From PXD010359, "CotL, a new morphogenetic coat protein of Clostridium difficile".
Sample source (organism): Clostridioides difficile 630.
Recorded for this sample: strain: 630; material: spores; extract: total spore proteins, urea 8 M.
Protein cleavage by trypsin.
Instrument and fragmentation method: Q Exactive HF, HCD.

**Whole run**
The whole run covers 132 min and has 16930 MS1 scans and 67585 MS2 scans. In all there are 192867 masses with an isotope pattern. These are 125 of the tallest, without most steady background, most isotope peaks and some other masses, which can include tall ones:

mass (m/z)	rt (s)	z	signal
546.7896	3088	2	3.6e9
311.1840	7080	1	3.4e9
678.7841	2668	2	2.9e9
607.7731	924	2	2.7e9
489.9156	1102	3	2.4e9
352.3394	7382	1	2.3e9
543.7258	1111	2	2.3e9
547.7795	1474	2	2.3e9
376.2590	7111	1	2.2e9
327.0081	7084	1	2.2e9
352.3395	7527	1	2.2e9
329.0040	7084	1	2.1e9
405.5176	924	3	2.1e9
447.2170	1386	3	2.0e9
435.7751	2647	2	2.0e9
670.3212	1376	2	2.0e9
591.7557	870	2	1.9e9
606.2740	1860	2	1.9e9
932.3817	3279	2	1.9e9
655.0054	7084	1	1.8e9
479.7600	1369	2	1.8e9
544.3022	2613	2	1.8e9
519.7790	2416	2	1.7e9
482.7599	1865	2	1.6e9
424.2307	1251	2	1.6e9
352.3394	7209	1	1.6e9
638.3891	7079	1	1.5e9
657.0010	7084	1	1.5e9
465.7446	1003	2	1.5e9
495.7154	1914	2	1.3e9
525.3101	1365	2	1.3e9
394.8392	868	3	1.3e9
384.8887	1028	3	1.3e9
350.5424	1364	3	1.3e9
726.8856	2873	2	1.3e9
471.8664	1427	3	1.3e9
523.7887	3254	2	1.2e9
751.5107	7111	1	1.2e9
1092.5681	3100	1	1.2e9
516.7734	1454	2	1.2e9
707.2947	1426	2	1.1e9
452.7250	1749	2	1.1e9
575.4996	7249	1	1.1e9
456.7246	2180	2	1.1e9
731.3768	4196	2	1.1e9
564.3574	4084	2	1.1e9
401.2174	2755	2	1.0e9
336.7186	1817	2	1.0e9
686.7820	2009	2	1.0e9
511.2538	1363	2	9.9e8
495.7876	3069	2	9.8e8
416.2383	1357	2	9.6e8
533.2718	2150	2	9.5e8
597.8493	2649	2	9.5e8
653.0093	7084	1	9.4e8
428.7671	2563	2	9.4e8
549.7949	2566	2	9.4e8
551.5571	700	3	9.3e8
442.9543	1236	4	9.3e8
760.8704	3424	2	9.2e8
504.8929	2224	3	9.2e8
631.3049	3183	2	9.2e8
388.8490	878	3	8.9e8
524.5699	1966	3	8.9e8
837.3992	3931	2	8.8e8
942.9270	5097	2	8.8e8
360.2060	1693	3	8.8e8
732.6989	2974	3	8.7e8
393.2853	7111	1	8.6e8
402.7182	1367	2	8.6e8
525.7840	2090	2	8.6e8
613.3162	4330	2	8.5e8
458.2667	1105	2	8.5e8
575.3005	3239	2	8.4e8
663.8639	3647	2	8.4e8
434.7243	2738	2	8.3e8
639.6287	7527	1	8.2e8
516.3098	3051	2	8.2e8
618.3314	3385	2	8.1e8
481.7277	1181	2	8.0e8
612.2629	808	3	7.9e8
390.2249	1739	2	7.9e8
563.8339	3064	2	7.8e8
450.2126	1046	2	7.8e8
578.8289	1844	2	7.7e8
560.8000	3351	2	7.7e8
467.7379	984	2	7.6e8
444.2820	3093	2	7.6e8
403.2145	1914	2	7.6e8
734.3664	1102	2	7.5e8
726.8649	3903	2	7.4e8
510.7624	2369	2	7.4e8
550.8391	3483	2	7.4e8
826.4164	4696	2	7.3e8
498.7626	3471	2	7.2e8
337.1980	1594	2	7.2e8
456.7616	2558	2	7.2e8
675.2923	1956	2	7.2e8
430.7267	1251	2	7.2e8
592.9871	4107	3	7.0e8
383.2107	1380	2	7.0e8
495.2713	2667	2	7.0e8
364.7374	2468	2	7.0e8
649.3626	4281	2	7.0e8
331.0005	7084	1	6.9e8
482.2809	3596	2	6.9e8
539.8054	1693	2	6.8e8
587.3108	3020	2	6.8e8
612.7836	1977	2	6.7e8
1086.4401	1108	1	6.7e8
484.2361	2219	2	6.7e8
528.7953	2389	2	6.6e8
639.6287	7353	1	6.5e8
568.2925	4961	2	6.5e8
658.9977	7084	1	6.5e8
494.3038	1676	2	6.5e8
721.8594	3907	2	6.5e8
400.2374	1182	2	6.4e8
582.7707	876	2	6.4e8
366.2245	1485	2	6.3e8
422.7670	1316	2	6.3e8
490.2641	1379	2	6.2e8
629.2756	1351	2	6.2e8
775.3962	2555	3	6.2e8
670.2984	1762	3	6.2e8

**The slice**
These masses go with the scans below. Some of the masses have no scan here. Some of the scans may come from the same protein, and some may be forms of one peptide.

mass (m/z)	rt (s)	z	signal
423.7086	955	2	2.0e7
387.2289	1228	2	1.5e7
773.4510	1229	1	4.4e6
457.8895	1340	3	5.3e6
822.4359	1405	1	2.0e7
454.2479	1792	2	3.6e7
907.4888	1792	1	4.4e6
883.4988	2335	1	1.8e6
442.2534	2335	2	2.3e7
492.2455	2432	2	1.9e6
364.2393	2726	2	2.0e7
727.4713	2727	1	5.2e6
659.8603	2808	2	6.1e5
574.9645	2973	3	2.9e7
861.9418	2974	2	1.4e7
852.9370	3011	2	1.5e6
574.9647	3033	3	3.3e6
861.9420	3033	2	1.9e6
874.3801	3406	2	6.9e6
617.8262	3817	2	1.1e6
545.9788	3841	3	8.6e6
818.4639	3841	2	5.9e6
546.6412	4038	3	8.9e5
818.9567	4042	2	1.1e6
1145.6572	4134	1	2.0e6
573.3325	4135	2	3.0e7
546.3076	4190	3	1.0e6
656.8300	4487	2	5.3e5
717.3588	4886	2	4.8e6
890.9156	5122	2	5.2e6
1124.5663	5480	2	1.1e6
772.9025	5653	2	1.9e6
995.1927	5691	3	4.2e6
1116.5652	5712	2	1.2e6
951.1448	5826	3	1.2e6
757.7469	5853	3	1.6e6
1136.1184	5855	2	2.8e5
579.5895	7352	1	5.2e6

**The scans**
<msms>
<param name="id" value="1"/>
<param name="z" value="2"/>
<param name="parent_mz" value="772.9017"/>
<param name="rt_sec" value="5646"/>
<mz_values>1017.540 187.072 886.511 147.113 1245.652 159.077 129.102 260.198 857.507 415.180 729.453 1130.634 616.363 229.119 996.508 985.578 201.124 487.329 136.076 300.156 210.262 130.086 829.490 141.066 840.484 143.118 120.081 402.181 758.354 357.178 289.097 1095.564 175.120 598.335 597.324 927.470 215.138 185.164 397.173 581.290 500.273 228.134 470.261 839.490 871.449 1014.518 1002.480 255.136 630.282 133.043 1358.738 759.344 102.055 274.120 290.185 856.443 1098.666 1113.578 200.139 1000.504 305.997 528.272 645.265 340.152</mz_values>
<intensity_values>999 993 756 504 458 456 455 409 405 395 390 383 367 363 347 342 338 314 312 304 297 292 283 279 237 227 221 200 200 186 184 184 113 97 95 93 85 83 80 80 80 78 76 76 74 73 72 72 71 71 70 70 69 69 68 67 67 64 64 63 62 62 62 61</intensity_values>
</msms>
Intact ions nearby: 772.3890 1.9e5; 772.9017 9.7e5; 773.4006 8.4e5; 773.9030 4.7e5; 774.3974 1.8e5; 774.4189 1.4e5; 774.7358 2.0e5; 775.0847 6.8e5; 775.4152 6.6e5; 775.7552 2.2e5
Hits:
  GELDLC(+57.02)QLENILK (confidence 99%)
Protein: Aminotransferase (CD630_30320, Q184M0)
Fragment ions: 147.113 is y1; 260.198 is y2; 487.329 is y4; 616.363 is y5; 729.453 is y6; 857.507 is y7; 1017.540 is y8; 1130.634 is y9; 1245.652 is y10; 1358.738 is y11; 187.072 is b2; 300.156 is b3; 415.180 is b4; 528.272 is b5; 129.102 is y1-H2O; 130.086 is y1-NH3; 839.490 is y7-H2O; 840.484 is y7-NH3; 1000.504 is y8-NH3; 500.273 is y8-H2O^2; 397.173 is b4-H2O; 159.077 is a2; 200.139 is int(NI-CO); 201.124 is int(LD-CO); 228.134 is int(NI); 229.119 is int(LD); 274.120 is int(LC(+57.02)); 289.097 is int(C(+57.02)Q); 357.178 is int(LEN); 402.181 is int(LC(+57.02)Q); 470.261 is int(LENI); 102.055 is imm. E; 133.043 is imm. C(cam)

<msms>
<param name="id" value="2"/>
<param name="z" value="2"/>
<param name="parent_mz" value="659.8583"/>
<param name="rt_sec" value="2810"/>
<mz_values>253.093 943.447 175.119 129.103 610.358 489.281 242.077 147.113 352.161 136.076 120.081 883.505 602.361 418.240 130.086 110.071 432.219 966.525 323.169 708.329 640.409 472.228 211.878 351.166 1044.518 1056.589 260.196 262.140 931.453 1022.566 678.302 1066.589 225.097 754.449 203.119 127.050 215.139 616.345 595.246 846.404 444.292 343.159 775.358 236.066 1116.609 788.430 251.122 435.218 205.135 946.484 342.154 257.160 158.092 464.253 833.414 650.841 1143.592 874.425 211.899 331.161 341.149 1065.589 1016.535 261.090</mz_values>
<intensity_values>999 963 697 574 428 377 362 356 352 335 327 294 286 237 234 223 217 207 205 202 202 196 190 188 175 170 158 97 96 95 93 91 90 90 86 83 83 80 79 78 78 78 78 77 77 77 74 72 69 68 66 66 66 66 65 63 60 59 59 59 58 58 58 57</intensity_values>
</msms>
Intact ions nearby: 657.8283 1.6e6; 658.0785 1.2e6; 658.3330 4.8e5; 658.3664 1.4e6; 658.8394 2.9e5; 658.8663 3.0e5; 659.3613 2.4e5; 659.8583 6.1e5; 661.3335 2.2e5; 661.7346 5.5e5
Hits:
  FMRENPVGLVR via the M+1 peak (confidence 99%)
Protein: Aminotransferase (CD630_30320, Q184M0)
Fragment ions: 175.119 is y1; 444.292 is y4; 640.409 is y6; 754.449 is y7; 883.505 is y8; 435.218 is b3; 678.302 is b5; 775.358 is b6; 874.425 is b7; 931.453 is b8; 1044.518 is b9; 1143.592 is b10; 158.092 is y1-NH3; 257.160 is y2-NH3; 1022.566 is y9-NH3; 251.122 is a2; 1016.535 is a9; 650.841 is prec-NH3^2; 120.081 is imm. F

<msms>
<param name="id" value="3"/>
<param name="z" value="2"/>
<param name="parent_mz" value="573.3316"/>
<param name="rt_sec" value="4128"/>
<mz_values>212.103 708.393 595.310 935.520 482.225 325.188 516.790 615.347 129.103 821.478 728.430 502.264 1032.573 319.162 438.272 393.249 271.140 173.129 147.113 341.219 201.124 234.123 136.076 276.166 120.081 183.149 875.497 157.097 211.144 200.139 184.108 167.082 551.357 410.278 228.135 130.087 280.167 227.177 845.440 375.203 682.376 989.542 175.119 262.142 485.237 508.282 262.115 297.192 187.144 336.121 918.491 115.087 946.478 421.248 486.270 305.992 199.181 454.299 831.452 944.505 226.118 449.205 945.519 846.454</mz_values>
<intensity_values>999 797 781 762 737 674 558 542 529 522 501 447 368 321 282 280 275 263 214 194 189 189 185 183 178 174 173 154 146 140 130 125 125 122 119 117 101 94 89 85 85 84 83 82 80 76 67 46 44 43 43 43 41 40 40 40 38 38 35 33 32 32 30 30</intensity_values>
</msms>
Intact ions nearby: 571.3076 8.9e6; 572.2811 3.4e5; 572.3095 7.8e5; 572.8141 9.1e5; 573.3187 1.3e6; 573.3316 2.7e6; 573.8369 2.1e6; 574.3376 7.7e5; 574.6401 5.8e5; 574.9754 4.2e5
Hits:
  IPNIIIYGDK (confidence 99%)
Protein: Aminotransferase (CD630_30320, Q184M0)
Fragment ions: 147.113 is y1; 262.142 is y2; 319.162 is y3; 482.225 is y4; 595.310 is y5; 708.393 is y6; 821.478 is y7; 935.520 is y8; 1032.573 is y9; 516.790 is y9^2; 211.144 is b2; 325.188 is b3; 438.272 is b4; 551.357 is b5; 129.103 is y1-H2O; 130.087 is y1-NH3; 918.491 is y8-NH3; 508.282 is y9-NH3^2; 421.248 is b4-NH3; 183.149 is a2; 297.192 is a3; 410.278 is a4; 184.108 is int(PN-CO); 199.181 is int(II-CO); 200.139 is int(NI-CO); 212.103 is int(PN); 227.177 is int(II); 228.135 is int(NI); 336.121 is int(YGD); 341.219 is int(NII); 449.205 is int(IYGD); 136.076 is imm. Y
Looks chimeric with: GVNFIIPETR, 2+, precursor 573.32. Ions: 157.097 is b2; 175.119 is y1; 271.140 is b3; 276.166 is y2; 502.264 is y4; 615.347 is y5; 728.430 is y6; 875.497 is y7; 989.542 is y8

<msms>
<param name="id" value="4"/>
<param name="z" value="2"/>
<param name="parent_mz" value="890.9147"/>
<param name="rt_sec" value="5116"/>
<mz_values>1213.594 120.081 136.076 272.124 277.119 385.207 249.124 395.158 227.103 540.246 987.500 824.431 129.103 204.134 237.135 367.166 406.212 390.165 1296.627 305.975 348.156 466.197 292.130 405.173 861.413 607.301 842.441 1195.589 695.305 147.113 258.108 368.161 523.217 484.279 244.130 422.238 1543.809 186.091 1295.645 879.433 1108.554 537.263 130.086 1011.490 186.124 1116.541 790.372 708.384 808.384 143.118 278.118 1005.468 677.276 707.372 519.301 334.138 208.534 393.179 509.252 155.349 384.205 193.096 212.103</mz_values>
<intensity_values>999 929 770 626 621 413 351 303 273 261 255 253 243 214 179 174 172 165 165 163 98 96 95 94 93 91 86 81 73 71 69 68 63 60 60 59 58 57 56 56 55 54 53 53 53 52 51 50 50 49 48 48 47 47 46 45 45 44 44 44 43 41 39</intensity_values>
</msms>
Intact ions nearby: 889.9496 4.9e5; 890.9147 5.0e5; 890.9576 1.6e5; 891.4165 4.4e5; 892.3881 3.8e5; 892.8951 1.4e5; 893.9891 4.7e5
Hits:
  FEAGYPEYFGTLAMGK (confidence 99%)
Protein: Aminotransferase (CD630_30320, Q184M0)
Fragment ions: 147.113 is y1; 204.134 is y2; 406.212 is y4; 519.301 is y5; 824.431 is y8; 987.500 is y9; 1116.541 is y10; 1213.594 is y11; 607.301 is y11^2; 277.119 is b2; 348.156 is b3; 405.173 is b4; 129.103 is y1-H2O; 130.086 is y1-NH3; 186.124 is y2-H2O; 1195.589 is y11-H2O; 808.384 is y15-H2O^2; 249.124 is a2; 227.103 is int(PE); 258.108 is int(EAG); 292.130 is int(AGY); 368.161 is int(YFG); 390.165 is int(YPE); 695.305 is int(PEYFGT); 120.081 is imm. F; 136.076 is imm. Y

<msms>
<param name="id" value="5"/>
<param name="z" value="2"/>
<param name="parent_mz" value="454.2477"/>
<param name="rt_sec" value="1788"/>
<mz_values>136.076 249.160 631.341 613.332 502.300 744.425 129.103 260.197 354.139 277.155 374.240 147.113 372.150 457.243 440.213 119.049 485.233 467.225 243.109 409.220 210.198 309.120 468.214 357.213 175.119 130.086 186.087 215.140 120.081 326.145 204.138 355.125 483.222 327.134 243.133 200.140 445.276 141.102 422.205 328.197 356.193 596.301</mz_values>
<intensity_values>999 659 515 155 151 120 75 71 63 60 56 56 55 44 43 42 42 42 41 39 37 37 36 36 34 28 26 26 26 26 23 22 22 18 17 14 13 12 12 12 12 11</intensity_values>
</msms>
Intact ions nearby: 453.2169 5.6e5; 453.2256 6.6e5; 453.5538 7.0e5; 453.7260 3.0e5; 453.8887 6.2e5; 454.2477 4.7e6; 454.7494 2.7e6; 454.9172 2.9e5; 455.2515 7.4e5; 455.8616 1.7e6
Hits:
  YIEGANLK (confidence 99%)
Protein: Aminotransferase (CD630_30320, Q184M0)
Fragment ions: 147.113 is y1; 260.197 is y2; 374.240 is y3; 445.276 is y4; 502.300 is y5; 631.341 is y6; 744.425 is y7; 277.155 is b2; 129.103 is y1-H2O; 130.086 is y1-NH3; 357.213 is y3-NH3; 613.332 is y6-H2O; 249.160 is a2; 186.087 is int(AN); 215.140 is int(IE-CO); 243.109 is int(GAN); 243.133 is int(IE); 356.193 is int(GANL); 372.150 is int(EGAN); 136.076 is imm. Y

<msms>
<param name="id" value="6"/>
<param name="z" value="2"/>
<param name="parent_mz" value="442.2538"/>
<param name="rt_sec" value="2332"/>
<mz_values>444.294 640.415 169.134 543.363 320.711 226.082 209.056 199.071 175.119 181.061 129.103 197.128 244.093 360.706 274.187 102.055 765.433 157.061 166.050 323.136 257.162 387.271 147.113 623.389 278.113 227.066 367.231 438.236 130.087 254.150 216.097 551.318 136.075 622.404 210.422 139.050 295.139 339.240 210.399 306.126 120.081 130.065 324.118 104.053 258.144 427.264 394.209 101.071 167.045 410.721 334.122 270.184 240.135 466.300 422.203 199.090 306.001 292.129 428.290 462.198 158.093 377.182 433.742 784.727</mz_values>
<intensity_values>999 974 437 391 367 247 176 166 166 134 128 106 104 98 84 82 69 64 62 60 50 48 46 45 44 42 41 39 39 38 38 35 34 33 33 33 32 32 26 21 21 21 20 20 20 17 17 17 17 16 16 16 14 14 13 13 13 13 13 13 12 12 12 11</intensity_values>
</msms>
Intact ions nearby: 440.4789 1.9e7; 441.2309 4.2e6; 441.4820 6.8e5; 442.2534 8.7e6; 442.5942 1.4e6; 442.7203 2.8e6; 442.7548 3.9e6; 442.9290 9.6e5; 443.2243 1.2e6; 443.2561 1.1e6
Hits:
  ENPVGLVR (confidence 99%)
Protein: Aminotransferase (CD630_30320, Q184M0)
Fragment ions: 175.119 is y1; 274.187 is y2; 387.271 is y3; 444.294 is y4; 543.363 is y5; 640.415 is y6; 320.711 is y6^2; 244.093 is b2; 158.093 is y1-NH3; 257.162 is y2-NH3; 427.264 is y4-NH3; 623.389 is y6-NH3; 226.082 is b2-H2O; 227.066 is b2-NH3; 323.136 is b3-H2O; 324.118 is b3-NH3; 422.203 is b4-H2O; 102.055 is a1; 216.097 is a2; 433.742 is prec-NH3^2; 169.134 is int(PV-CO); 197.128 is int(PV); 254.150 is int(PVG); 270.184 is int(VGL); 367.231 is int(PVGL); 466.300 is int(PVGLV)

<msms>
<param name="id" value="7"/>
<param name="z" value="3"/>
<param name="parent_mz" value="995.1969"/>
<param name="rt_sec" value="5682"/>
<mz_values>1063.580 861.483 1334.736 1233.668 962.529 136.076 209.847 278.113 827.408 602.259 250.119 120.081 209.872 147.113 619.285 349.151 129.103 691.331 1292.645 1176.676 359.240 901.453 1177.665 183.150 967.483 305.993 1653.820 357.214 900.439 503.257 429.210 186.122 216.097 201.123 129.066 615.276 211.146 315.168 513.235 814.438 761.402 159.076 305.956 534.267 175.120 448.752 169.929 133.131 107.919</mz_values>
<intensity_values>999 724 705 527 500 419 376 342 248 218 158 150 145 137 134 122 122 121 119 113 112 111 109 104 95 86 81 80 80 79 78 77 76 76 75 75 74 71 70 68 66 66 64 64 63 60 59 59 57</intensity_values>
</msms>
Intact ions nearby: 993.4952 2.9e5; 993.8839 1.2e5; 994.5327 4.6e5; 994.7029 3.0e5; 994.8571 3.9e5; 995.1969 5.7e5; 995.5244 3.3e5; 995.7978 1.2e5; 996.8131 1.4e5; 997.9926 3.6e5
Hits:
  NYAGNVSLVTVTGASNVTGITTPIYEIAR via the M+2 peak (confidence 85%)
Protein: Aminotransferase (CD630_30320, Q184M0)
Fragment ions: 175.120 is y1; 359.240 is y3; 861.483 is y7; 962.529 is y8; 1063.580 is y9; 1176.676 is y10; 1233.668 is y11; 1334.736 is y12; 278.113 is b2; 349.151 is b3; 619.285 is b6; 602.259 is b6-NH3; 901.453 is b9-NH3; 250.119 is a2; 129.066 is int(AG); 159.076 is int(TG); 183.150 is int(PI-CO); 201.123 is int(SL); 211.146 is int(PI); 216.097 is int(GAS); 315.168 is int(NVT); 136.076 is imm. Y

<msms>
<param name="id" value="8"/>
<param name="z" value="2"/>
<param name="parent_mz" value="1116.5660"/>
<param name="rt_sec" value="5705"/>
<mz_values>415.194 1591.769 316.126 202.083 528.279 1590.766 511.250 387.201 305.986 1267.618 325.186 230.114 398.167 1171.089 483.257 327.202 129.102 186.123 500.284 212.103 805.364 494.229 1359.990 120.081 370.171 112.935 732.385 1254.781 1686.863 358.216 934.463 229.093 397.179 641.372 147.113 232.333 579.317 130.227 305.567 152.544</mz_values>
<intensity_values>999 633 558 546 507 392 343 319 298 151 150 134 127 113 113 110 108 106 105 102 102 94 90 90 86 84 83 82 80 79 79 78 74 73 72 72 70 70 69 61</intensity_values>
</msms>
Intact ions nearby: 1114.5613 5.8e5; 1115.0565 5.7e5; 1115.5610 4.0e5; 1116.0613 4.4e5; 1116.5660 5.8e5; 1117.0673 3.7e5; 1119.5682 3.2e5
Hits:
  SNNVIIPNISFNISNMYYK via the M+1 peak (confidence 90%)
Protein: Aminotransferase (CD630_30320, Q184M0)
Fragment ions: 147.113 is y1; 805.364 is y6; 1590.766 is y13; 202.083 is b2; 316.126 is b3; 415.194 is b4; 528.279 is b5; 129.102 is y1-H2O; 398.167 is b4-NH3; 511.250 is b5-NH3; 387.201 is a4; 500.284 is a5; 212.103 is int(PN); 229.093 is int(NN); 325.186 is int(IPN); 327.202 is int(NVI); 120.081 is imm. F; 1591.769 is y13 M+1

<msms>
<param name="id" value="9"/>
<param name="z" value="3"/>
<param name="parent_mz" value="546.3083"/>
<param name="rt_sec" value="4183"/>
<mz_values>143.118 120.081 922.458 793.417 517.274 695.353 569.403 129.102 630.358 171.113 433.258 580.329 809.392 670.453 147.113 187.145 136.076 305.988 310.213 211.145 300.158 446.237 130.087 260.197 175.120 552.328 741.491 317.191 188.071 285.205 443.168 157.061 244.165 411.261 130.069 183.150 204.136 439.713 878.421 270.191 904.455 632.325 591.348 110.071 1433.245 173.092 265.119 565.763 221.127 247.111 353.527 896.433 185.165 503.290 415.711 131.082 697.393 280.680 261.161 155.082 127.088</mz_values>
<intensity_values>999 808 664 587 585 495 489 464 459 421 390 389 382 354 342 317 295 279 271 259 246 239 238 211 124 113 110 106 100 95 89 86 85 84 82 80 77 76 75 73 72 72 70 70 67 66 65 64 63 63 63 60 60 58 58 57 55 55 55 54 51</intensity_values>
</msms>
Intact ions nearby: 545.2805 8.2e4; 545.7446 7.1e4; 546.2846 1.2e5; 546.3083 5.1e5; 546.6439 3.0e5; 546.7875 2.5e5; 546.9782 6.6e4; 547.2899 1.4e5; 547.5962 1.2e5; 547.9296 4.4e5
Hits:
  RIYFN(+0.98)NSATPLVLK (confidence 95%)
Protein: Aminotransferase (CD630_30320, Q184M0)
Fragment ions: 147.113 is y1; 260.197 is y2; 569.403 is y5; 285.205 is y5^2; 670.453 is y6; 741.491 is y7; 270.191 is b2; 433.258 is b3; 580.329 is b4; 695.353 is b5; 809.392 is b6; 896.433 is b7; 129.102 is y1-H2O; 130.087 is y1-NH3; 127.088 is b2-NH3^2; 878.421 is b7-H2O; 439.713 is b7-H2O^2; 552.328 is a4; 310.213 is int(PLV); 411.261 is int(TPLV); 120.081 is imm. F; 136.076 is imm. Y

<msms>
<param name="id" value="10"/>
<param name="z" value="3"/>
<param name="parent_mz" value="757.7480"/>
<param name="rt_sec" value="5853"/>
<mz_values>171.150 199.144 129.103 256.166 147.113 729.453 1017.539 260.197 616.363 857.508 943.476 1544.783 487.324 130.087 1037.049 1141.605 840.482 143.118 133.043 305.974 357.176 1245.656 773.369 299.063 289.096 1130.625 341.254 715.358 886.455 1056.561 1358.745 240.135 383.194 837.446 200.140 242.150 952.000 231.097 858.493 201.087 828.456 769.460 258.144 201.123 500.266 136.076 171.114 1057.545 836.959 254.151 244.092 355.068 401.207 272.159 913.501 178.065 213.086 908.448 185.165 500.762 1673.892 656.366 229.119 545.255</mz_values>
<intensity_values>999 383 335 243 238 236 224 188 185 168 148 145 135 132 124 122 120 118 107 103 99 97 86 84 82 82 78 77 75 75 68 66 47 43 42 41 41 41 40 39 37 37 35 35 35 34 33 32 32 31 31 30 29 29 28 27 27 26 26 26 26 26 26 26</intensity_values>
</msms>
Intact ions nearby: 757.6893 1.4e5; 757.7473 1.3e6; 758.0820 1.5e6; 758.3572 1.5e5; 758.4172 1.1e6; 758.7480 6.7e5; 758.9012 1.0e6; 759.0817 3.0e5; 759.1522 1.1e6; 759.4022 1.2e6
Relative to scan 1, the neutral mass is about 726.43 Da heavier. The peaks in common include that scan's y4, y5, y6, y7, y8, y9, y10 and y11. Moved by the same mass: that scan's b2 to 913.501 (b9 here), b4 to 1141.605 (b11 here).
Hits:
  VVGITEKGELDLC(+57.02)QLENILK (confidence 99%)
Protein: Aminotransferase (CD630_30320, Q184M0)
Fragment ions: 147.113 is y1; 260.197 is y2; 487.324 is y4; 616.363 is y5; 729.453 is y6; 857.508 is y7; 1017.539 is y8; 1130.625 is y9; 1245.656 is y10; 1358.745 is y11; 836.959 is y14^2; 952.000 is y16^2; 1037.049 is y18^2; 199.144 is b2; 256.166 is b3; 913.501 is b9; 1141.605 is b11; 129.103 is y1-H2O; 130.087 is y1-NH3; 840.482 is y7-NH3; 500.266 is y8-H2O^2; 500.762 is y8-NH3^2; 943.476 is y16-NH3^2; 171.150 is a2; 143.118 is int(GI-CO); 171.114 is int(GI); 201.123 is int(LD-CO); 213.086 is int(TE-H2O); 229.119 is int(LD); 231.097 is int(TE); 240.135 is int(EK-H2O); 242.150 is int(QL); 244.092 is int(EN); 254.151 is int(GIT-H2O); 258.144 is int(EK); 272.159 is int(GIT); 289.096 is int(C(+57.02)Q); 357.176 is int(LEN); 133.043 is imm. C(cam)

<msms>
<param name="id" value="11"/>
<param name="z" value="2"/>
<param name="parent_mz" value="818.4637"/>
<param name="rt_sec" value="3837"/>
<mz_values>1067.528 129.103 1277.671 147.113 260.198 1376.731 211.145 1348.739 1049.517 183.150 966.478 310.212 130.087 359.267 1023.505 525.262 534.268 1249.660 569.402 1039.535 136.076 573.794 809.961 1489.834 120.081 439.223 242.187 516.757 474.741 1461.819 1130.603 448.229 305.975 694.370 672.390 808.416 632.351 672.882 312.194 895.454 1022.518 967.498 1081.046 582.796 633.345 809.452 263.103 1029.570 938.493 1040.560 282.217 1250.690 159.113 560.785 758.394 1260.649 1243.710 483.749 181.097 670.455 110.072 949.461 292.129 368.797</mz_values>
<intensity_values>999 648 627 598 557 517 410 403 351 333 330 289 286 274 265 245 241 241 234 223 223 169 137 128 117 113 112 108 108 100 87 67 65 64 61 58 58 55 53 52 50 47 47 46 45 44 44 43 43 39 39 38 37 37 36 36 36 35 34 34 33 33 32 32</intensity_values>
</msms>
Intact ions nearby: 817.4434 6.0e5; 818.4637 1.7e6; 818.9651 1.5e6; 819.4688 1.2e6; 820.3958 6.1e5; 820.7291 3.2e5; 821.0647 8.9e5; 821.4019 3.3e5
Against scan 9, the neutral mass is about 0.99 Da lighter. Shared peaks include that scan's y1, y2, y5 and y6. Shifted by that mass: scan 9's b5 to 694.370, b6 to 808.416, b7 to 895.454.
Hits:
  RIYFNNSATPLVLK (confidence 99%)
Protein: Aminotransferase (CD630_30320, Q184M0)
Fragment ions: 147.113 is y1; 260.198 is y2; 359.267 is y3; 569.402 is y5; 670.455 is y6; 694.370 is b5; 808.416 is b6; 895.454 is b7; 448.229 is b7^2; 966.478 is b8; 483.749 is b8^2; 1067.528 is b9; 534.268 is b9^2; 582.796 is b10^2; 1277.671 is b11; 1376.731 is b12; 1489.834 is b13; 129.103 is y1-H2O; 130.087 is y1-NH3; 242.187 is y2-H2O; 1348.739 is y12-H2O; 1461.819 is y13-H2O; 439.223 is b7-H2O^2; 949.461 is b8-NH3; 474.741 is b8-H2O^2; 1049.517 is b9-H2O; 525.262 is b9-H2O^2; 573.794 is b10-H2O^2; 1260.649 is b11-NH3; 938.493 is a8; 1039.535 is a9; 809.452 is prec-H2O^2; 809.961 is prec-NH3^2; 183.150 is int(PL-CO); 211.145 is int(PL); 310.212 is int(PLV); 312.194 is int(TPL); 120.081 is imm. F; 136.076 is imm. Y

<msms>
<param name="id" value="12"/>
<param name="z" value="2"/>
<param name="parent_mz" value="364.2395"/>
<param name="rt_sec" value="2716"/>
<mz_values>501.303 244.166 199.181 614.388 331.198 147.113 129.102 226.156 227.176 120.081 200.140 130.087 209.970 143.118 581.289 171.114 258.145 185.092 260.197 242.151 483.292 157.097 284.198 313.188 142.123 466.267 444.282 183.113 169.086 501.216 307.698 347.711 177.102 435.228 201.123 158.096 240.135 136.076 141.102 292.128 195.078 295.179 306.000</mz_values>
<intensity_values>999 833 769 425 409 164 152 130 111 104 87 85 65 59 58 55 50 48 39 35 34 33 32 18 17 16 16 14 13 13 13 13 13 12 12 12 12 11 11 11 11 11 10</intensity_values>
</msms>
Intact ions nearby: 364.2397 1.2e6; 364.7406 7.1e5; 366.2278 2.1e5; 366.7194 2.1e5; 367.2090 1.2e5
Hits:
  LLGISPK (confidence 99%)
Protein: Aminotransferase (CD630_30320, Q184M0)
Fragment ions: 147.113 is y1; 244.166 is y2; 331.198 is y3; 444.282 is y4; 501.303 is y5; 614.388 is y6; 307.698 is y6^2; 227.176 is b2; 284.198 is b3; 129.102 is y1-H2O; 130.087 is y1-NH3; 226.156 is y2-H2O; 313.188 is y3-H2O; 483.292 is y5-H2O; 242.151 is y5-H2O^2; 199.181 is a2; 143.118 is int(LG-CO); 157.097 is int(SP-CO); 171.114 is int(LG); 183.113 is int(IS-H2O); 185.092 is int(SP); 201.123 is int(IS); 240.135 is int(GIS-H2O); 258.145 is int(GIS)

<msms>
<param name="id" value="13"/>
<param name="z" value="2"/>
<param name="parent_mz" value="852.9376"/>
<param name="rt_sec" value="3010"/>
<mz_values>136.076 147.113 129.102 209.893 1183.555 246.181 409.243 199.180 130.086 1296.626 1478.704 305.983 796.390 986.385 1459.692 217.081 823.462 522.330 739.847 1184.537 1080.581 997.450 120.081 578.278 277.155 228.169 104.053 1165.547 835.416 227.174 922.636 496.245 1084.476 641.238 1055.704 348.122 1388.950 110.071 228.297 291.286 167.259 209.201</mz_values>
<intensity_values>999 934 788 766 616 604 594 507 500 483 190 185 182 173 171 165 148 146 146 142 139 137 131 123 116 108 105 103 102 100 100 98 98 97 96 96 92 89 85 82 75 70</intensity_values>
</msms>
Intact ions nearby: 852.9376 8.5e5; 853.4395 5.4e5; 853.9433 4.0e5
Hits:
  LID(-18.01)GDEEKDSVIYVK (confidence 45%)
  LIDGD(-18.01)EEKDSVIYVK (confidence 35%)
Protein: Aminotransferase (CD630_30320, Q184M0)
Fragment ions (top candidate): 147.113 is y1; 246.181 is y2; 409.243 is y3; 522.330 is y4; 823.462 is y7; 1080.581 is y9; 1478.704 is y13; 739.847 is y13^2; 796.390 is y14^2; 227.174 is b2; 496.245 is b5; 997.450 is b9; 1084.476 is b10; 1183.555 is b11; 1296.626 is b12; 1459.692 is b13; 129.102 is y1-H2O; 130.086 is y1-NH3; 228.169 is y2-H2O; 1165.547 is b11-H2O; 199.180 is a2; 277.155 is int(IY); 136.076 is imm. Y

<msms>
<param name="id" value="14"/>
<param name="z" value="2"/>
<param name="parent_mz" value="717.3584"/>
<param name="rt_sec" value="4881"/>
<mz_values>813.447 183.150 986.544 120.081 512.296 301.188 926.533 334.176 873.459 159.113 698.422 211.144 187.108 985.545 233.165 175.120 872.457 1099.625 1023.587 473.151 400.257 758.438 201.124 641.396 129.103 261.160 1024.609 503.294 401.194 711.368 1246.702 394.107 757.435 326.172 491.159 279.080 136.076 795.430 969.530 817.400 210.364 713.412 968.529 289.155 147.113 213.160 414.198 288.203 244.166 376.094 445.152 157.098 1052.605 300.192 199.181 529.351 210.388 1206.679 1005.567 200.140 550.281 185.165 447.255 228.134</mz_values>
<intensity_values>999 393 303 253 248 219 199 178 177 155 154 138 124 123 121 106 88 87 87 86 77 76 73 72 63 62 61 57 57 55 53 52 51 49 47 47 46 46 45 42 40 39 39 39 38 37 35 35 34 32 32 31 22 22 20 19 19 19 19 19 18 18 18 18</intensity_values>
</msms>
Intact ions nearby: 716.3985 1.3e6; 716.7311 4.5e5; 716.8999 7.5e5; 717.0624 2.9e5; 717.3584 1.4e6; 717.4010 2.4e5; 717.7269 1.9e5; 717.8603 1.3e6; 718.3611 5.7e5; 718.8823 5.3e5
Hits:
  C(+57.02)YSPLN(+0.98)GGALVGPK (confidence 99%)
Protein: Aminotransferase (CD630_30320, Q184M0)
Fragment ions: 147.113 is y1; 244.166 is y2; 301.188 is y3; 400.257 is y4; 641.396 is y7; 698.422 is y8; 813.447 is y9; 926.533 is y10; 1023.587 is y11; 512.296 is y11^2; 129.103 is y1-H2O; 326.172 is int(PLN(+0.98)); 136.076 is imm. Y

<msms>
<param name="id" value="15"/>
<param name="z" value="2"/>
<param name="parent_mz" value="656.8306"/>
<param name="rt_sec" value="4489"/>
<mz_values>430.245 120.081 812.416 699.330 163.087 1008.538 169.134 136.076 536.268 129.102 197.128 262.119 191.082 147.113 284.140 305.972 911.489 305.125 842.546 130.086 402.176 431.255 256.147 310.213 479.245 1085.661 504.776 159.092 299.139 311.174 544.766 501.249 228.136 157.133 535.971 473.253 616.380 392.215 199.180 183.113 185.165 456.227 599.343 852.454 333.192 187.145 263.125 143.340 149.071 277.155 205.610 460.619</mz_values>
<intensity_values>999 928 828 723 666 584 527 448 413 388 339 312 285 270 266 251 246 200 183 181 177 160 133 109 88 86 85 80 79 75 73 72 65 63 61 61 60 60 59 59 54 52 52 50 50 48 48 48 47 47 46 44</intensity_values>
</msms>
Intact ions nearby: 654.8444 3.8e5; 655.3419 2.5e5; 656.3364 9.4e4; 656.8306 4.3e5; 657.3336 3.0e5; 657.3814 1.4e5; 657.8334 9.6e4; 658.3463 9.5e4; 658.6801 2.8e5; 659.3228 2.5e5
Hits:
  (+43.01)-FNPVLYGSGSTK (confidence 90%)
Protein: Aminotransferase (CD630_30320, Q184M0)
Fragment ions: 147.113 is y1; 392.215 is y4; 479.245 is y5; 536.268 is y6; 699.330 is y7; 812.416 is y8; 911.489 is y9; 1008.538 is y10; 504.776 is y10^2; 191.082 is b1; 305.125 is b2; 402.176 is b3; 501.249 is b4; 129.102 is y1-H2O; 130.086 is y1-NH3; 163.087 is a1; 473.253 is a4; 169.134 is int(PV-CO); 197.128 is int(PV); 277.155 is int(LY); 310.213 is int(PVL); 311.174 is int(NPV); 120.081 is imm. F; 136.076 is imm. Y

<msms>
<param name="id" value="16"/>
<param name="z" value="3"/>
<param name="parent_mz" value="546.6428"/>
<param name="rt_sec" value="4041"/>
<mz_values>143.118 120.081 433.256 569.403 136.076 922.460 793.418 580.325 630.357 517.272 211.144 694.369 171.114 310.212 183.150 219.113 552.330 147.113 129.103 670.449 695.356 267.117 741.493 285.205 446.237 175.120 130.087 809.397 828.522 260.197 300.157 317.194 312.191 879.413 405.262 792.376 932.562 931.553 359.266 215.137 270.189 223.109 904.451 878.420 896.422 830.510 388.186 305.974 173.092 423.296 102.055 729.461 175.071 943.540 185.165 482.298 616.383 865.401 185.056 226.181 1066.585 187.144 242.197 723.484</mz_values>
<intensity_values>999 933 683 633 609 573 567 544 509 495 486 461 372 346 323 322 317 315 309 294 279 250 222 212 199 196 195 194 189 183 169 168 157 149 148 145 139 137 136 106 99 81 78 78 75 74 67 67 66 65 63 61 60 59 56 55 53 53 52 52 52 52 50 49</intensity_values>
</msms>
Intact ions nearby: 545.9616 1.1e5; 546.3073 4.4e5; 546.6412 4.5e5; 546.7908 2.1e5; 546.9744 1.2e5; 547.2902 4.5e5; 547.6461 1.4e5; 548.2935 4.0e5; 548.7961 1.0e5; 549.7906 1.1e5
Hits:
  RIYFNN(+0.98)SATPLVLK via the M+1 peak (confidence 75%)
  RIYFN(+0.98)NSATPLVLK via the M+1 peak (confidence 15%)
Protein: Aminotransferase (CD630_30320, Q184M0)
Fragment ions (top candidate): 147.113 is y1; 260.197 is y2; 359.266 is y3; 569.403 is y5; 285.205 is y5^2; 670.449 is y6; 741.493 is y7; 828.522 is y8; 943.540 is y9; 270.189 is b2; 433.256 is b3; 580.325 is b4; 694.369 is b5; 809.397 is b6; 896.422 is b7; 129.103 is y1-H2O; 130.087 is y1-NH3; 723.484 is y7-H2O; 792.376 is b6-NH3; 878.420 is b7-H2O; 242.197 is a2; 405.262 is a3; 552.330 is a4; 173.092 is int(AT); 183.150 is int(PL-CO); 211.144 is int(PL); 310.212 is int(PLV); 312.191 is int(TPL); 423.296 is int(PLVL); 120.081 is imm. F; 136.076 is imm. Y

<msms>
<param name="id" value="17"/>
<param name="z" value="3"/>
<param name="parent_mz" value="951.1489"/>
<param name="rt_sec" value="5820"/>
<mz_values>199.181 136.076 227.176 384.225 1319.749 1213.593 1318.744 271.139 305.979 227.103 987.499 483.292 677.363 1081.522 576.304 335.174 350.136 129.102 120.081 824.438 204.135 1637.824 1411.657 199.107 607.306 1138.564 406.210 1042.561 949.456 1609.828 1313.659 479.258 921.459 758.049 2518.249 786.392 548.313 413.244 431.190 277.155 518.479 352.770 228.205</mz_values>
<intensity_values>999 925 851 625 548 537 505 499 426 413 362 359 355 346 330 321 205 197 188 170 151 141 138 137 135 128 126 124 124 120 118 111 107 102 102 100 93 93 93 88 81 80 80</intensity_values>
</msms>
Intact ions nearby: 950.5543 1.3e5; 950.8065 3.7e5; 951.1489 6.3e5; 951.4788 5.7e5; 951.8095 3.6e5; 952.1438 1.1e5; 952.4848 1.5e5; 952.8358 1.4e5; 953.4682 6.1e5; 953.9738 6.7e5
Hits:
  ILYADIPQRFEAGYPEYFGTLAMGK via the M+1 peak (confidence 90%)
Protein: Aminotransferase (CD630_30320, Q184M0)
Fragment ions: 204.135 is y2; 335.174 is y3; 406.210 is y4; 677.363 is y7; 824.438 is y8; 987.499 is y9; 1213.593 is y11; 607.306 is y11^2; 1081.522 is y19^2; 227.176 is b2; 576.304 is b5; 1637.824 is b14; 129.102 is y1-H2O; 199.181 is a2; 199.107 is int(PE-CO); 227.103 is int(PE); 277.155 is int(LY); 350.136 is int(YAD); 120.081 is imm. F; 136.076 is imm. Y

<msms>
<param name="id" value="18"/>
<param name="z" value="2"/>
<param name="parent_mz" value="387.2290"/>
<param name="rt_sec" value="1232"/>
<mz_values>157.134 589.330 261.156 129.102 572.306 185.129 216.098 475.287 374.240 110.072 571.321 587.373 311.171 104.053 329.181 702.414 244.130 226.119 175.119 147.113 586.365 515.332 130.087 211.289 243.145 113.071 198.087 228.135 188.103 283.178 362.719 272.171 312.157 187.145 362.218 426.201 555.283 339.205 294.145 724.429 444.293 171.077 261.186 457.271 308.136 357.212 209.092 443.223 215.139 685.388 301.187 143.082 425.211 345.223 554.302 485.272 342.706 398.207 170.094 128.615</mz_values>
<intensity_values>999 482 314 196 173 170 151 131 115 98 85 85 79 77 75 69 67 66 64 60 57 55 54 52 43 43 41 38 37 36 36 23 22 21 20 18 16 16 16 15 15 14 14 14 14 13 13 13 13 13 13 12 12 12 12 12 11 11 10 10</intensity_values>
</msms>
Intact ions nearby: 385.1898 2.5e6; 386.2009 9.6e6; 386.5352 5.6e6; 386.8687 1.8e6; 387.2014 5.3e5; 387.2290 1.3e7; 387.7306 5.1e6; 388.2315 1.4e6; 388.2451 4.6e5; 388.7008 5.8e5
Hits:
  ALNTLNK (confidence 99%)
Protein: Aminotransferase (CD630_30320, Q184M0)
Fragment ions: 147.113 is y1; 261.156 is y2; 374.240 is y3; 475.287 is y4; 589.330 is y5; 702.414 is y6; 185.129 is b2; 129.102 is y1-H2O; 130.087 is y1-NH3; 243.145 is y2-H2O; 244.130 is y2-NH3; 357.212 is y3-NH3; 571.321 is y5-H2O; 572.306 is y5-NH3; 685.388 is y6-NH3; 342.706 is y6-H2O^2; 157.134 is a2; 187.145 is int(TL-CO); 188.103 is int(NT-CO); 198.087 is int(NT-H2O); 215.139 is int(TL); 216.098 is int(NT); 228.135 is int(LN); 311.171 is int(LNT-H2O); 329.181 is int(LNT); 443.223 is int(NTLN)
Looks chimeric with: GGMTSHAAVVAR, 3+, precursor 386.20. Ions: 175.119 is y1; 345.223 is y3; 444.293 is y4; 515.332 is y5; 586.365 is y6

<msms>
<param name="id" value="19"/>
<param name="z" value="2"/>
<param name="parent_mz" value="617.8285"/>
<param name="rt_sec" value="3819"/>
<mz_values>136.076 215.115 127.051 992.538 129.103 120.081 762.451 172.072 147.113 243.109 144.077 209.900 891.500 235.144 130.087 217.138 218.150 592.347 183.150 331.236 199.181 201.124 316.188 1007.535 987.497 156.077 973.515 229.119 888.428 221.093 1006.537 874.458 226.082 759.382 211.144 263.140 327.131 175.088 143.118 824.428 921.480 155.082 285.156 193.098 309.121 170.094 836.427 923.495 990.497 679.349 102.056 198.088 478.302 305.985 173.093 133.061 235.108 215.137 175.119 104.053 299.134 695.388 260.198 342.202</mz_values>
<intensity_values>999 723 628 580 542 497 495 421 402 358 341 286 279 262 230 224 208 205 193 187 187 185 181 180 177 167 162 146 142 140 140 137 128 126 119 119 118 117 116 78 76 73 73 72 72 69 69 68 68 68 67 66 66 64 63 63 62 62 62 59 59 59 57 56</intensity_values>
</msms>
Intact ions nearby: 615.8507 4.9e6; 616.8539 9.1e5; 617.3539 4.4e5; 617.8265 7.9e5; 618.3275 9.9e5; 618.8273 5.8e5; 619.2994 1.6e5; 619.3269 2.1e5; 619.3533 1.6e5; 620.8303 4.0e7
Hits:
  (+57.02)-NATEGINFLAK (confidence 85%)
Protein: Aminotransferase (CD630_30320, Q184M0)
Fragment ions: 147.113 is y1; 218.150 is y2; 331.236 is y3; 478.302 is y4; 592.347 is y5; 762.451 is y7; 891.500 is y8; 992.538 is y9; 172.072 is b1; 243.109 is b2; 129.103 is y1-H2O; 130.087 is y1-NH3; 201.124 is y2-NH3; 226.082 is b2-NH3; 327.131 is b3-NH3; 144.077 is a1; 215.115 is a2; 155.082 is int(AT-H2O); 173.093 is int(AT); 285.156 is int(GIN); 102.056 is imm. E; 120.081 is imm. F

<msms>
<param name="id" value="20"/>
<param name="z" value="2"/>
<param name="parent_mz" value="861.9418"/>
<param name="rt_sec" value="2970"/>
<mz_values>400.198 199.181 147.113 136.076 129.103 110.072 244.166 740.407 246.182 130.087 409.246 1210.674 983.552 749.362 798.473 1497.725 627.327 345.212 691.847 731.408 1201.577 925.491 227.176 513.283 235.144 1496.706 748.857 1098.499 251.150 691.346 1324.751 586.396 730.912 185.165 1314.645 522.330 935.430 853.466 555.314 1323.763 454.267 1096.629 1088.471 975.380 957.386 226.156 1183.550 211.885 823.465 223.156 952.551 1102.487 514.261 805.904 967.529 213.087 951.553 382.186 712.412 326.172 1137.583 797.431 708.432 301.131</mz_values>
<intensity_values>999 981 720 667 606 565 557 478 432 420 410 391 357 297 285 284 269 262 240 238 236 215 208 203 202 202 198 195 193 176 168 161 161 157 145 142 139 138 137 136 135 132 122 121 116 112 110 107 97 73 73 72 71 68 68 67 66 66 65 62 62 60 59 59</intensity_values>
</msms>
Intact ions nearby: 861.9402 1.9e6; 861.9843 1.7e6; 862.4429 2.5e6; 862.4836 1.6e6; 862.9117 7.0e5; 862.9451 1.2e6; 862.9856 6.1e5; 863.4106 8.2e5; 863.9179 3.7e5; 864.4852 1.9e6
Hits:
  LIDGDEEKDSVIYVK (confidence 99%)
Protein: Aminotransferase (CD630_30320, Q184M0)
Fragment ions: 147.113 is y1; 246.182 is y2; 409.246 is y3; 522.330 is y4; 708.432 is y6; 823.465 is y7; 951.553 is y8; 691.346 is y12^2; 1496.706 is y13; 748.857 is y13^2; 227.176 is b2; 1102.487 is b10; 1314.645 is b12; 129.103 is y1-H2O; 130.087 is y1-NH3; 1183.550 is b11-H2O; 199.181 is a2; 136.076 is imm. Y; 691.847 is y12^2 M+1; 749.362 is y13^2 M+1; 952.551 is y8 M+1

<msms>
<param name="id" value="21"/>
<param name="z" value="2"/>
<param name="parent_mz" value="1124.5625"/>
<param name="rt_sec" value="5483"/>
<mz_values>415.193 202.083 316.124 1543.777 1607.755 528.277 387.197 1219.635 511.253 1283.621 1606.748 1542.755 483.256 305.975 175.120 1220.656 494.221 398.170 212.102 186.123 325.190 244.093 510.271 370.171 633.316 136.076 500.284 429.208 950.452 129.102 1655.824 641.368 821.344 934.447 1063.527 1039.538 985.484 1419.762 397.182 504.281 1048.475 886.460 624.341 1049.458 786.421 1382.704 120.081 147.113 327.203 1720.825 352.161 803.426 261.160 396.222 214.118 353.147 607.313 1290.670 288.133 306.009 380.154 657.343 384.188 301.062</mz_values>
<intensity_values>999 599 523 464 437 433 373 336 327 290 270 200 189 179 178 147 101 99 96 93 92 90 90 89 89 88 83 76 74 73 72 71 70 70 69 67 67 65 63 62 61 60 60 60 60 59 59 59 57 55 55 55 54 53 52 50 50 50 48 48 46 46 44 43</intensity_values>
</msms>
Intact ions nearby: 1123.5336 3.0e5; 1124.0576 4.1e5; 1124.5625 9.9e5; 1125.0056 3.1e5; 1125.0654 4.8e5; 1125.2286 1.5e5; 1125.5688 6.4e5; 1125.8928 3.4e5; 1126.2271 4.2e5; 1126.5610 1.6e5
Hits:
  SNNVIIPNISFNISNM(+15.99)YYK via the M+1 peak (confidence 75%)
  SNNVIIPN(+0.98)ISFNISNM(+15.99)YYK (confidence 15%)
  SNNVIIPNISFN(+0.98)ISNM(+15.99)YYK (confidence 10%)
Protein: Aminotransferase (CD630_30320, Q184M0)
Fragment ions (top candidate): 147.113 is y1; 821.344 is y6; 1048.475 is y8; 1606.748 is y13; 202.083 is b2; 316.124 is b3; 415.193 is b4; 528.277 is b5; 641.368 is b6; 129.102 is y1-H2O; 1542.755 is y13-CH4SO; 397.182 is b4-H2O; 398.170 is b4-NH3; 510.271 is b5-H2O; 511.253 is b5-NH3; 624.341 is b6-NH3; 288.133 is a3; 387.197 is a4; 500.284 is a5; 186.123 is int(NV-CO); 212.102 is int(PN); 214.118 is int(NV); 327.203 is int(NVI); 429.208 is int(NISN); 120.081 is imm. F; 136.076 is imm. Y; 1607.755 is y13 M+1

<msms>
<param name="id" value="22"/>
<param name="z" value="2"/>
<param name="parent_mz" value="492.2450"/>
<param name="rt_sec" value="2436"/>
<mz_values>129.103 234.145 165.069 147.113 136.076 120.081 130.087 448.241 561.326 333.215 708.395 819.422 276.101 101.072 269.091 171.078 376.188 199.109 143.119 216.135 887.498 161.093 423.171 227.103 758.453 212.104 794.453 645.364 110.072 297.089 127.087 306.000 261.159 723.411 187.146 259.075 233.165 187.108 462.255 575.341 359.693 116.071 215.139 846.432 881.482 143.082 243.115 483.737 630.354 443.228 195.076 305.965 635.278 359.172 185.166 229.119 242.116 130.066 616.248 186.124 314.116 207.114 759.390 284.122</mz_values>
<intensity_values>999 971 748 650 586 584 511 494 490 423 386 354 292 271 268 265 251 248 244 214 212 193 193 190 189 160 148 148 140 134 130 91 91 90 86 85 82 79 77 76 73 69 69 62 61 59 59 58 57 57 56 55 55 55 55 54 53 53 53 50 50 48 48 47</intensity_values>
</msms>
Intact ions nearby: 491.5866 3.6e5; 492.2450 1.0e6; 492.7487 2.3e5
Hits:
  M(+15.99)QFIDVSK (confidence 99%)
Protein: Aminotransferase (CD630_30320, Q184M0)
Fragment ions: 147.113 is y1; 234.145 is y2; 333.215 is y3; 448.241 is y4; 561.326 is y5; 708.395 is y6; 276.101 is b2; 423.171 is b3; 129.103 is y1-H2O; 130.087 is y1-NH3; 216.135 is y2-H2O; 819.422 is y7-NH3; 212.104 is b2-CH4SO; 259.075 is b2-NH3; 359.172 is b3-CH4SO; 483.737 is prec-NH3^2; 187.108 is int(VS); 229.119 is int(ID); 233.165 is int(FI-CO); 261.159 is int(FI); 376.188 is int(FID); 101.072 is imm. Q; 120.081 is imm. F

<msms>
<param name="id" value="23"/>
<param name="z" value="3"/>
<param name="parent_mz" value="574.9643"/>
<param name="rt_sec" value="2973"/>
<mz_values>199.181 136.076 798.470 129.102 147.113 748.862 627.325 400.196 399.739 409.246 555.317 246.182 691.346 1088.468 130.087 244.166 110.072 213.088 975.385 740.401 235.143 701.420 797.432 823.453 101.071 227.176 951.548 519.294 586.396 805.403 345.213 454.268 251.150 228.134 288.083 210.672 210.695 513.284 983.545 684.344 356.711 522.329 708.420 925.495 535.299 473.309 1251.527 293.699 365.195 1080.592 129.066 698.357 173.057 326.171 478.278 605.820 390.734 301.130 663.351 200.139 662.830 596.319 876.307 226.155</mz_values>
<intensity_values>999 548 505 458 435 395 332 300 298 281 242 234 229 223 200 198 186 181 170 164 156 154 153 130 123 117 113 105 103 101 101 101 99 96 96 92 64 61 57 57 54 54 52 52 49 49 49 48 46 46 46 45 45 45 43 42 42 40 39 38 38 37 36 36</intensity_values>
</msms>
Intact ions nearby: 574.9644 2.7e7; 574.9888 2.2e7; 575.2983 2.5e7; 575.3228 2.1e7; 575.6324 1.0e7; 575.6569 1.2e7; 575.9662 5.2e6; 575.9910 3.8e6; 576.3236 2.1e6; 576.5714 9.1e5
The same neutral mass as scan 20, in a different charge state and at about the same time. Shared peaks include scan 20's y2, y3, y4, y6, y7, y8, y12^2 and y13^2.
Hits:
  LIDGDEEKDSVIYVK (confidence 99%)
Protein: Aminotransferase (CD630_30320, Q184M0)
Fragment ions: 147.113 is y1; 246.182 is y2; 409.246 is y3; 522.329 is y4; 708.420 is y6; 823.453 is y7; 951.548 is y8; 1080.592 is y9; 662.830 is y11^2; 691.346 is y12^2; 748.862 is y13^2; 805.403 is y14^2; 227.176 is b2; 129.102 is y1-H2O; 130.087 is y1-NH3; 596.319 is y10-H2O^2; 199.181 is a2; 173.057 is int(DG); 288.083 is int(DGD); 136.076 is imm. Y

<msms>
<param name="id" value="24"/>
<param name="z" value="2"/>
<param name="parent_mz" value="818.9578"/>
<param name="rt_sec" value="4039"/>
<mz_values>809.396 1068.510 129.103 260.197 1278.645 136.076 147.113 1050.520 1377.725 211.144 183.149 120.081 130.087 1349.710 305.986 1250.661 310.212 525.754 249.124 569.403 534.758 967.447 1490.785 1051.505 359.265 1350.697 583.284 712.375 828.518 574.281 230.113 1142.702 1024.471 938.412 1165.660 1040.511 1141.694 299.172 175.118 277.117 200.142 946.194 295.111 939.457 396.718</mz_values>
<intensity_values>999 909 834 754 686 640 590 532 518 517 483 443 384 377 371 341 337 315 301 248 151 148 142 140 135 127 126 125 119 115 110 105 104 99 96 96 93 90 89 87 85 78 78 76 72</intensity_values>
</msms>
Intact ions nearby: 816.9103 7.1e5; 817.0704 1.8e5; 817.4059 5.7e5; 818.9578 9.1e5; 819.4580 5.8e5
Same neutral mass as scan 9, in a different charge state, but 2 min earlier. A modification may sit on another residue here, which would move the fragments between the two sites. Recurring here: scan 9's b6, y1, y2 and y5.
Hits:
  RIYFNN(+0.98)SATPLVLK (confidence 90%)
  RIYFN(+0.98)NSATPLVLK (confidence 5%)
Protein: Aminotransferase (CD630_30320, Q184M0)
Fragment ions (top candidate): 147.113 is y1; 260.197 is y2; 359.265 is y3; 569.403 is y5; 828.518 is y8; 809.396 is b6; 967.447 is b8; 1068.510 is b9; 534.758 is b9^2; 583.284 is b10^2; 1278.645 is b11; 1377.725 is b12; 1490.785 is b13; 129.103 is y1-H2O; 130.087 is y1-NH3; 1349.710 is y12-H2O; 1350.697 is y12-NH3; 525.754 is b9-H2O^2; 574.281 is b10-H2O^2; 1040.511 is a9; 183.149 is int(PL-CO); 211.144 is int(PL); 310.212 is int(PLV); 120.081 is imm. F; 136.076 is imm. Y

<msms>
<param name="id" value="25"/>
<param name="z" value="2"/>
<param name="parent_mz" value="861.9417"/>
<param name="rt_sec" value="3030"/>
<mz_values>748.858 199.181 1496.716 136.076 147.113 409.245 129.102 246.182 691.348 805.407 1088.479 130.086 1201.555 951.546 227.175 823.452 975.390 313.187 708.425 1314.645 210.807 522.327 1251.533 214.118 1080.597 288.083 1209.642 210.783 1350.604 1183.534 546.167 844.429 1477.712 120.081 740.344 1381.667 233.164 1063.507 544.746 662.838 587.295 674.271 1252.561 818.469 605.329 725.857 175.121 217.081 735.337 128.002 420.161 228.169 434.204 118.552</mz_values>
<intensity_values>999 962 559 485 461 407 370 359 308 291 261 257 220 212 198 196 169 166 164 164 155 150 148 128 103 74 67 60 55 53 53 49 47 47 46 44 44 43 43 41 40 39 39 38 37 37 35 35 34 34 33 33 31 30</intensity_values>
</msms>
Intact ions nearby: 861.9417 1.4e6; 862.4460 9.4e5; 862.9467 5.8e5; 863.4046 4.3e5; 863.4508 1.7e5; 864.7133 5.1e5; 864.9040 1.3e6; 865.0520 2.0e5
The same precursor as scan 20. The peaks in common include scan 20's y3, y4, y6, y7, y8, y12^2, y13 and y13^2.
Hits:
  LIDGDEEKDSVIYVK (confidence 99%)
Protein: Aminotransferase (CD630_30320, Q184M0)
Fragment ions: 147.113 is y1; 246.182 is y2; 409.245 is y3; 522.327 is y4; 708.425 is y6; 823.452 is y7; 951.546 is y8; 1080.597 is y9; 1209.642 is y10; 605.329 is y10^2; 662.838 is y11^2; 1381.667 is y12; 691.348 is y12^2; 1496.716 is y13; 748.858 is y13^2; 805.407 is y14^2; 227.175 is b2; 1201.555 is b11; 1314.645 is b12; 1477.712 is b13; 129.102 is y1-H2O; 130.086 is y1-NH3; 228.169 is y2-H2O; 740.344 is y13-NH3^2; 1183.534 is b11-H2O; 199.181 is a2; 288.083 is int(DGD); 136.076 is imm. Y

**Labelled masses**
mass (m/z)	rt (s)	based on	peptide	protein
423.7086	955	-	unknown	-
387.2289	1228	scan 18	ALNTLNK	Aminotransferase (Q184M0)
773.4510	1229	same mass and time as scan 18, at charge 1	ALNTLNK	Aminotransferase (Q184M0)
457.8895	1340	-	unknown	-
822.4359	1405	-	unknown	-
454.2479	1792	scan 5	YIEGANLK	Aminotransferase (Q184M0)
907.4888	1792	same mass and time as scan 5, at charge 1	YIEGANLK	Aminotransferase (Q184M0)
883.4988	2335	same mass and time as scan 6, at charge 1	ENPVGLVR	Aminotransferase (Q184M0)
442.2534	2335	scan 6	ENPVGLVR	Aminotransferase (Q184M0)
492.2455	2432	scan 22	M(+15.99)QFIDVSK	Aminotransferase (Q184M0)
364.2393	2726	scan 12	LLGISPK	Aminotransferase (Q184M0)
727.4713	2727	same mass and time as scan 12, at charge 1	LLGISPK	Aminotransferase (Q184M0)
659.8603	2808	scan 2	FMRENPVGLVR via the M+1 peak	Aminotransferase (Q184M0)
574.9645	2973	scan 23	LIDGDEEKDSVIYVK	Aminotransferase (Q184M0)
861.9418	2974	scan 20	LIDGDEEKDSVIYVK	Aminotransferase (Q184M0)
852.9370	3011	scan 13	LID(-18.01)GDEEKDSVIYVK (site uncertain)	Aminotransferase (Q184M0)
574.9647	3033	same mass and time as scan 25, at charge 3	LIDGDEEKDSVIYVK	Aminotransferase (Q184M0)
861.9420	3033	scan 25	LIDGDEEKDSVIYVK	Aminotransferase (Q184M0)
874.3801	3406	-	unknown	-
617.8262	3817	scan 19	(+57.02)-NATEGINFLAK	Aminotransferase (Q184M0)
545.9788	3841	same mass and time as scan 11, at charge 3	RIYFNNSATPLVLK	Aminotransferase (Q184M0)
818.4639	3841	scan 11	RIYFNNSATPLVLK	Aminotransferase (Q184M0)
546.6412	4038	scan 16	RIYFNN(+0.98)SATPLVLK via the M+1 peak (uncertain)	Aminotransferase (Q184M0)
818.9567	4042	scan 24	RIYFNN(+0.98)SATPLVLK (site uncertain)	Aminotransferase (Q184M0)
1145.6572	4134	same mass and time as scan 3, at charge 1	IPNIIIYGDK	Aminotransferase (Q184M0)
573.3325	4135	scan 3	IPNIIIYGDK	Aminotransferase (Q184M0)
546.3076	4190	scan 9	RIYFN(+0.98)NSATPLVLK	Aminotransferase (Q184M0)
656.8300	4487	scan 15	(+43.01)-FNPVLYGSGSTK	Aminotransferase (Q184M0)
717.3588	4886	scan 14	C(+57.02)YSPLN(+0.98)GGALVGPK	Aminotransferase (Q184M0)
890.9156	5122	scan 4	FEAGYPEYFGTLAMGK	Aminotransferase (Q184M0)
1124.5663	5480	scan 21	SNNVIIPNISFNISNM(+15.99)YYK via the M+1 peak (uncertain)	Aminotransferase (Q184M0)
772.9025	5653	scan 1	GELDLC(+57.02)QLENILK	Aminotransferase (Q184M0)
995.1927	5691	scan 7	NYAGNVSLVTVTGASNVTGITTPIYEIAR via the M+2 peak	Aminotransferase (Q184M0)
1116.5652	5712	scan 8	SNNVIIPNISFNISNMYYK via the M+1 peak	Aminotransferase (Q184M0)
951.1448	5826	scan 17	ILYADIPQRFEAGYPEYFGTLAMGK via the M+1 peak	Aminotransferase (Q184M0)
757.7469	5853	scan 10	VVGITEKGELDLC(+57.02)QLENILK	Aminotransferase (Q184M0)
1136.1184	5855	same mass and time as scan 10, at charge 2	VVGITEKGELDLC(+57.02)QLENILK	Aminotransferase (Q184M0)
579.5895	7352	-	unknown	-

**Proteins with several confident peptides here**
- Scans 1, 2, 3, 4, 5, 6, 7, 8, 9, 10, 11, 12, 13, 14, 15, 16, 17, 18, 19, 20, 21, 22, 23, 24 and 25: 18 peptides of Aminotransferase (CD630_30320, Q184M0). These scans cover residues 1-16, 27-40, 80-105, 138-186, 229-242, 248-259, 266-297, 321-349, 377-383 and 389-399 of its 424 residues.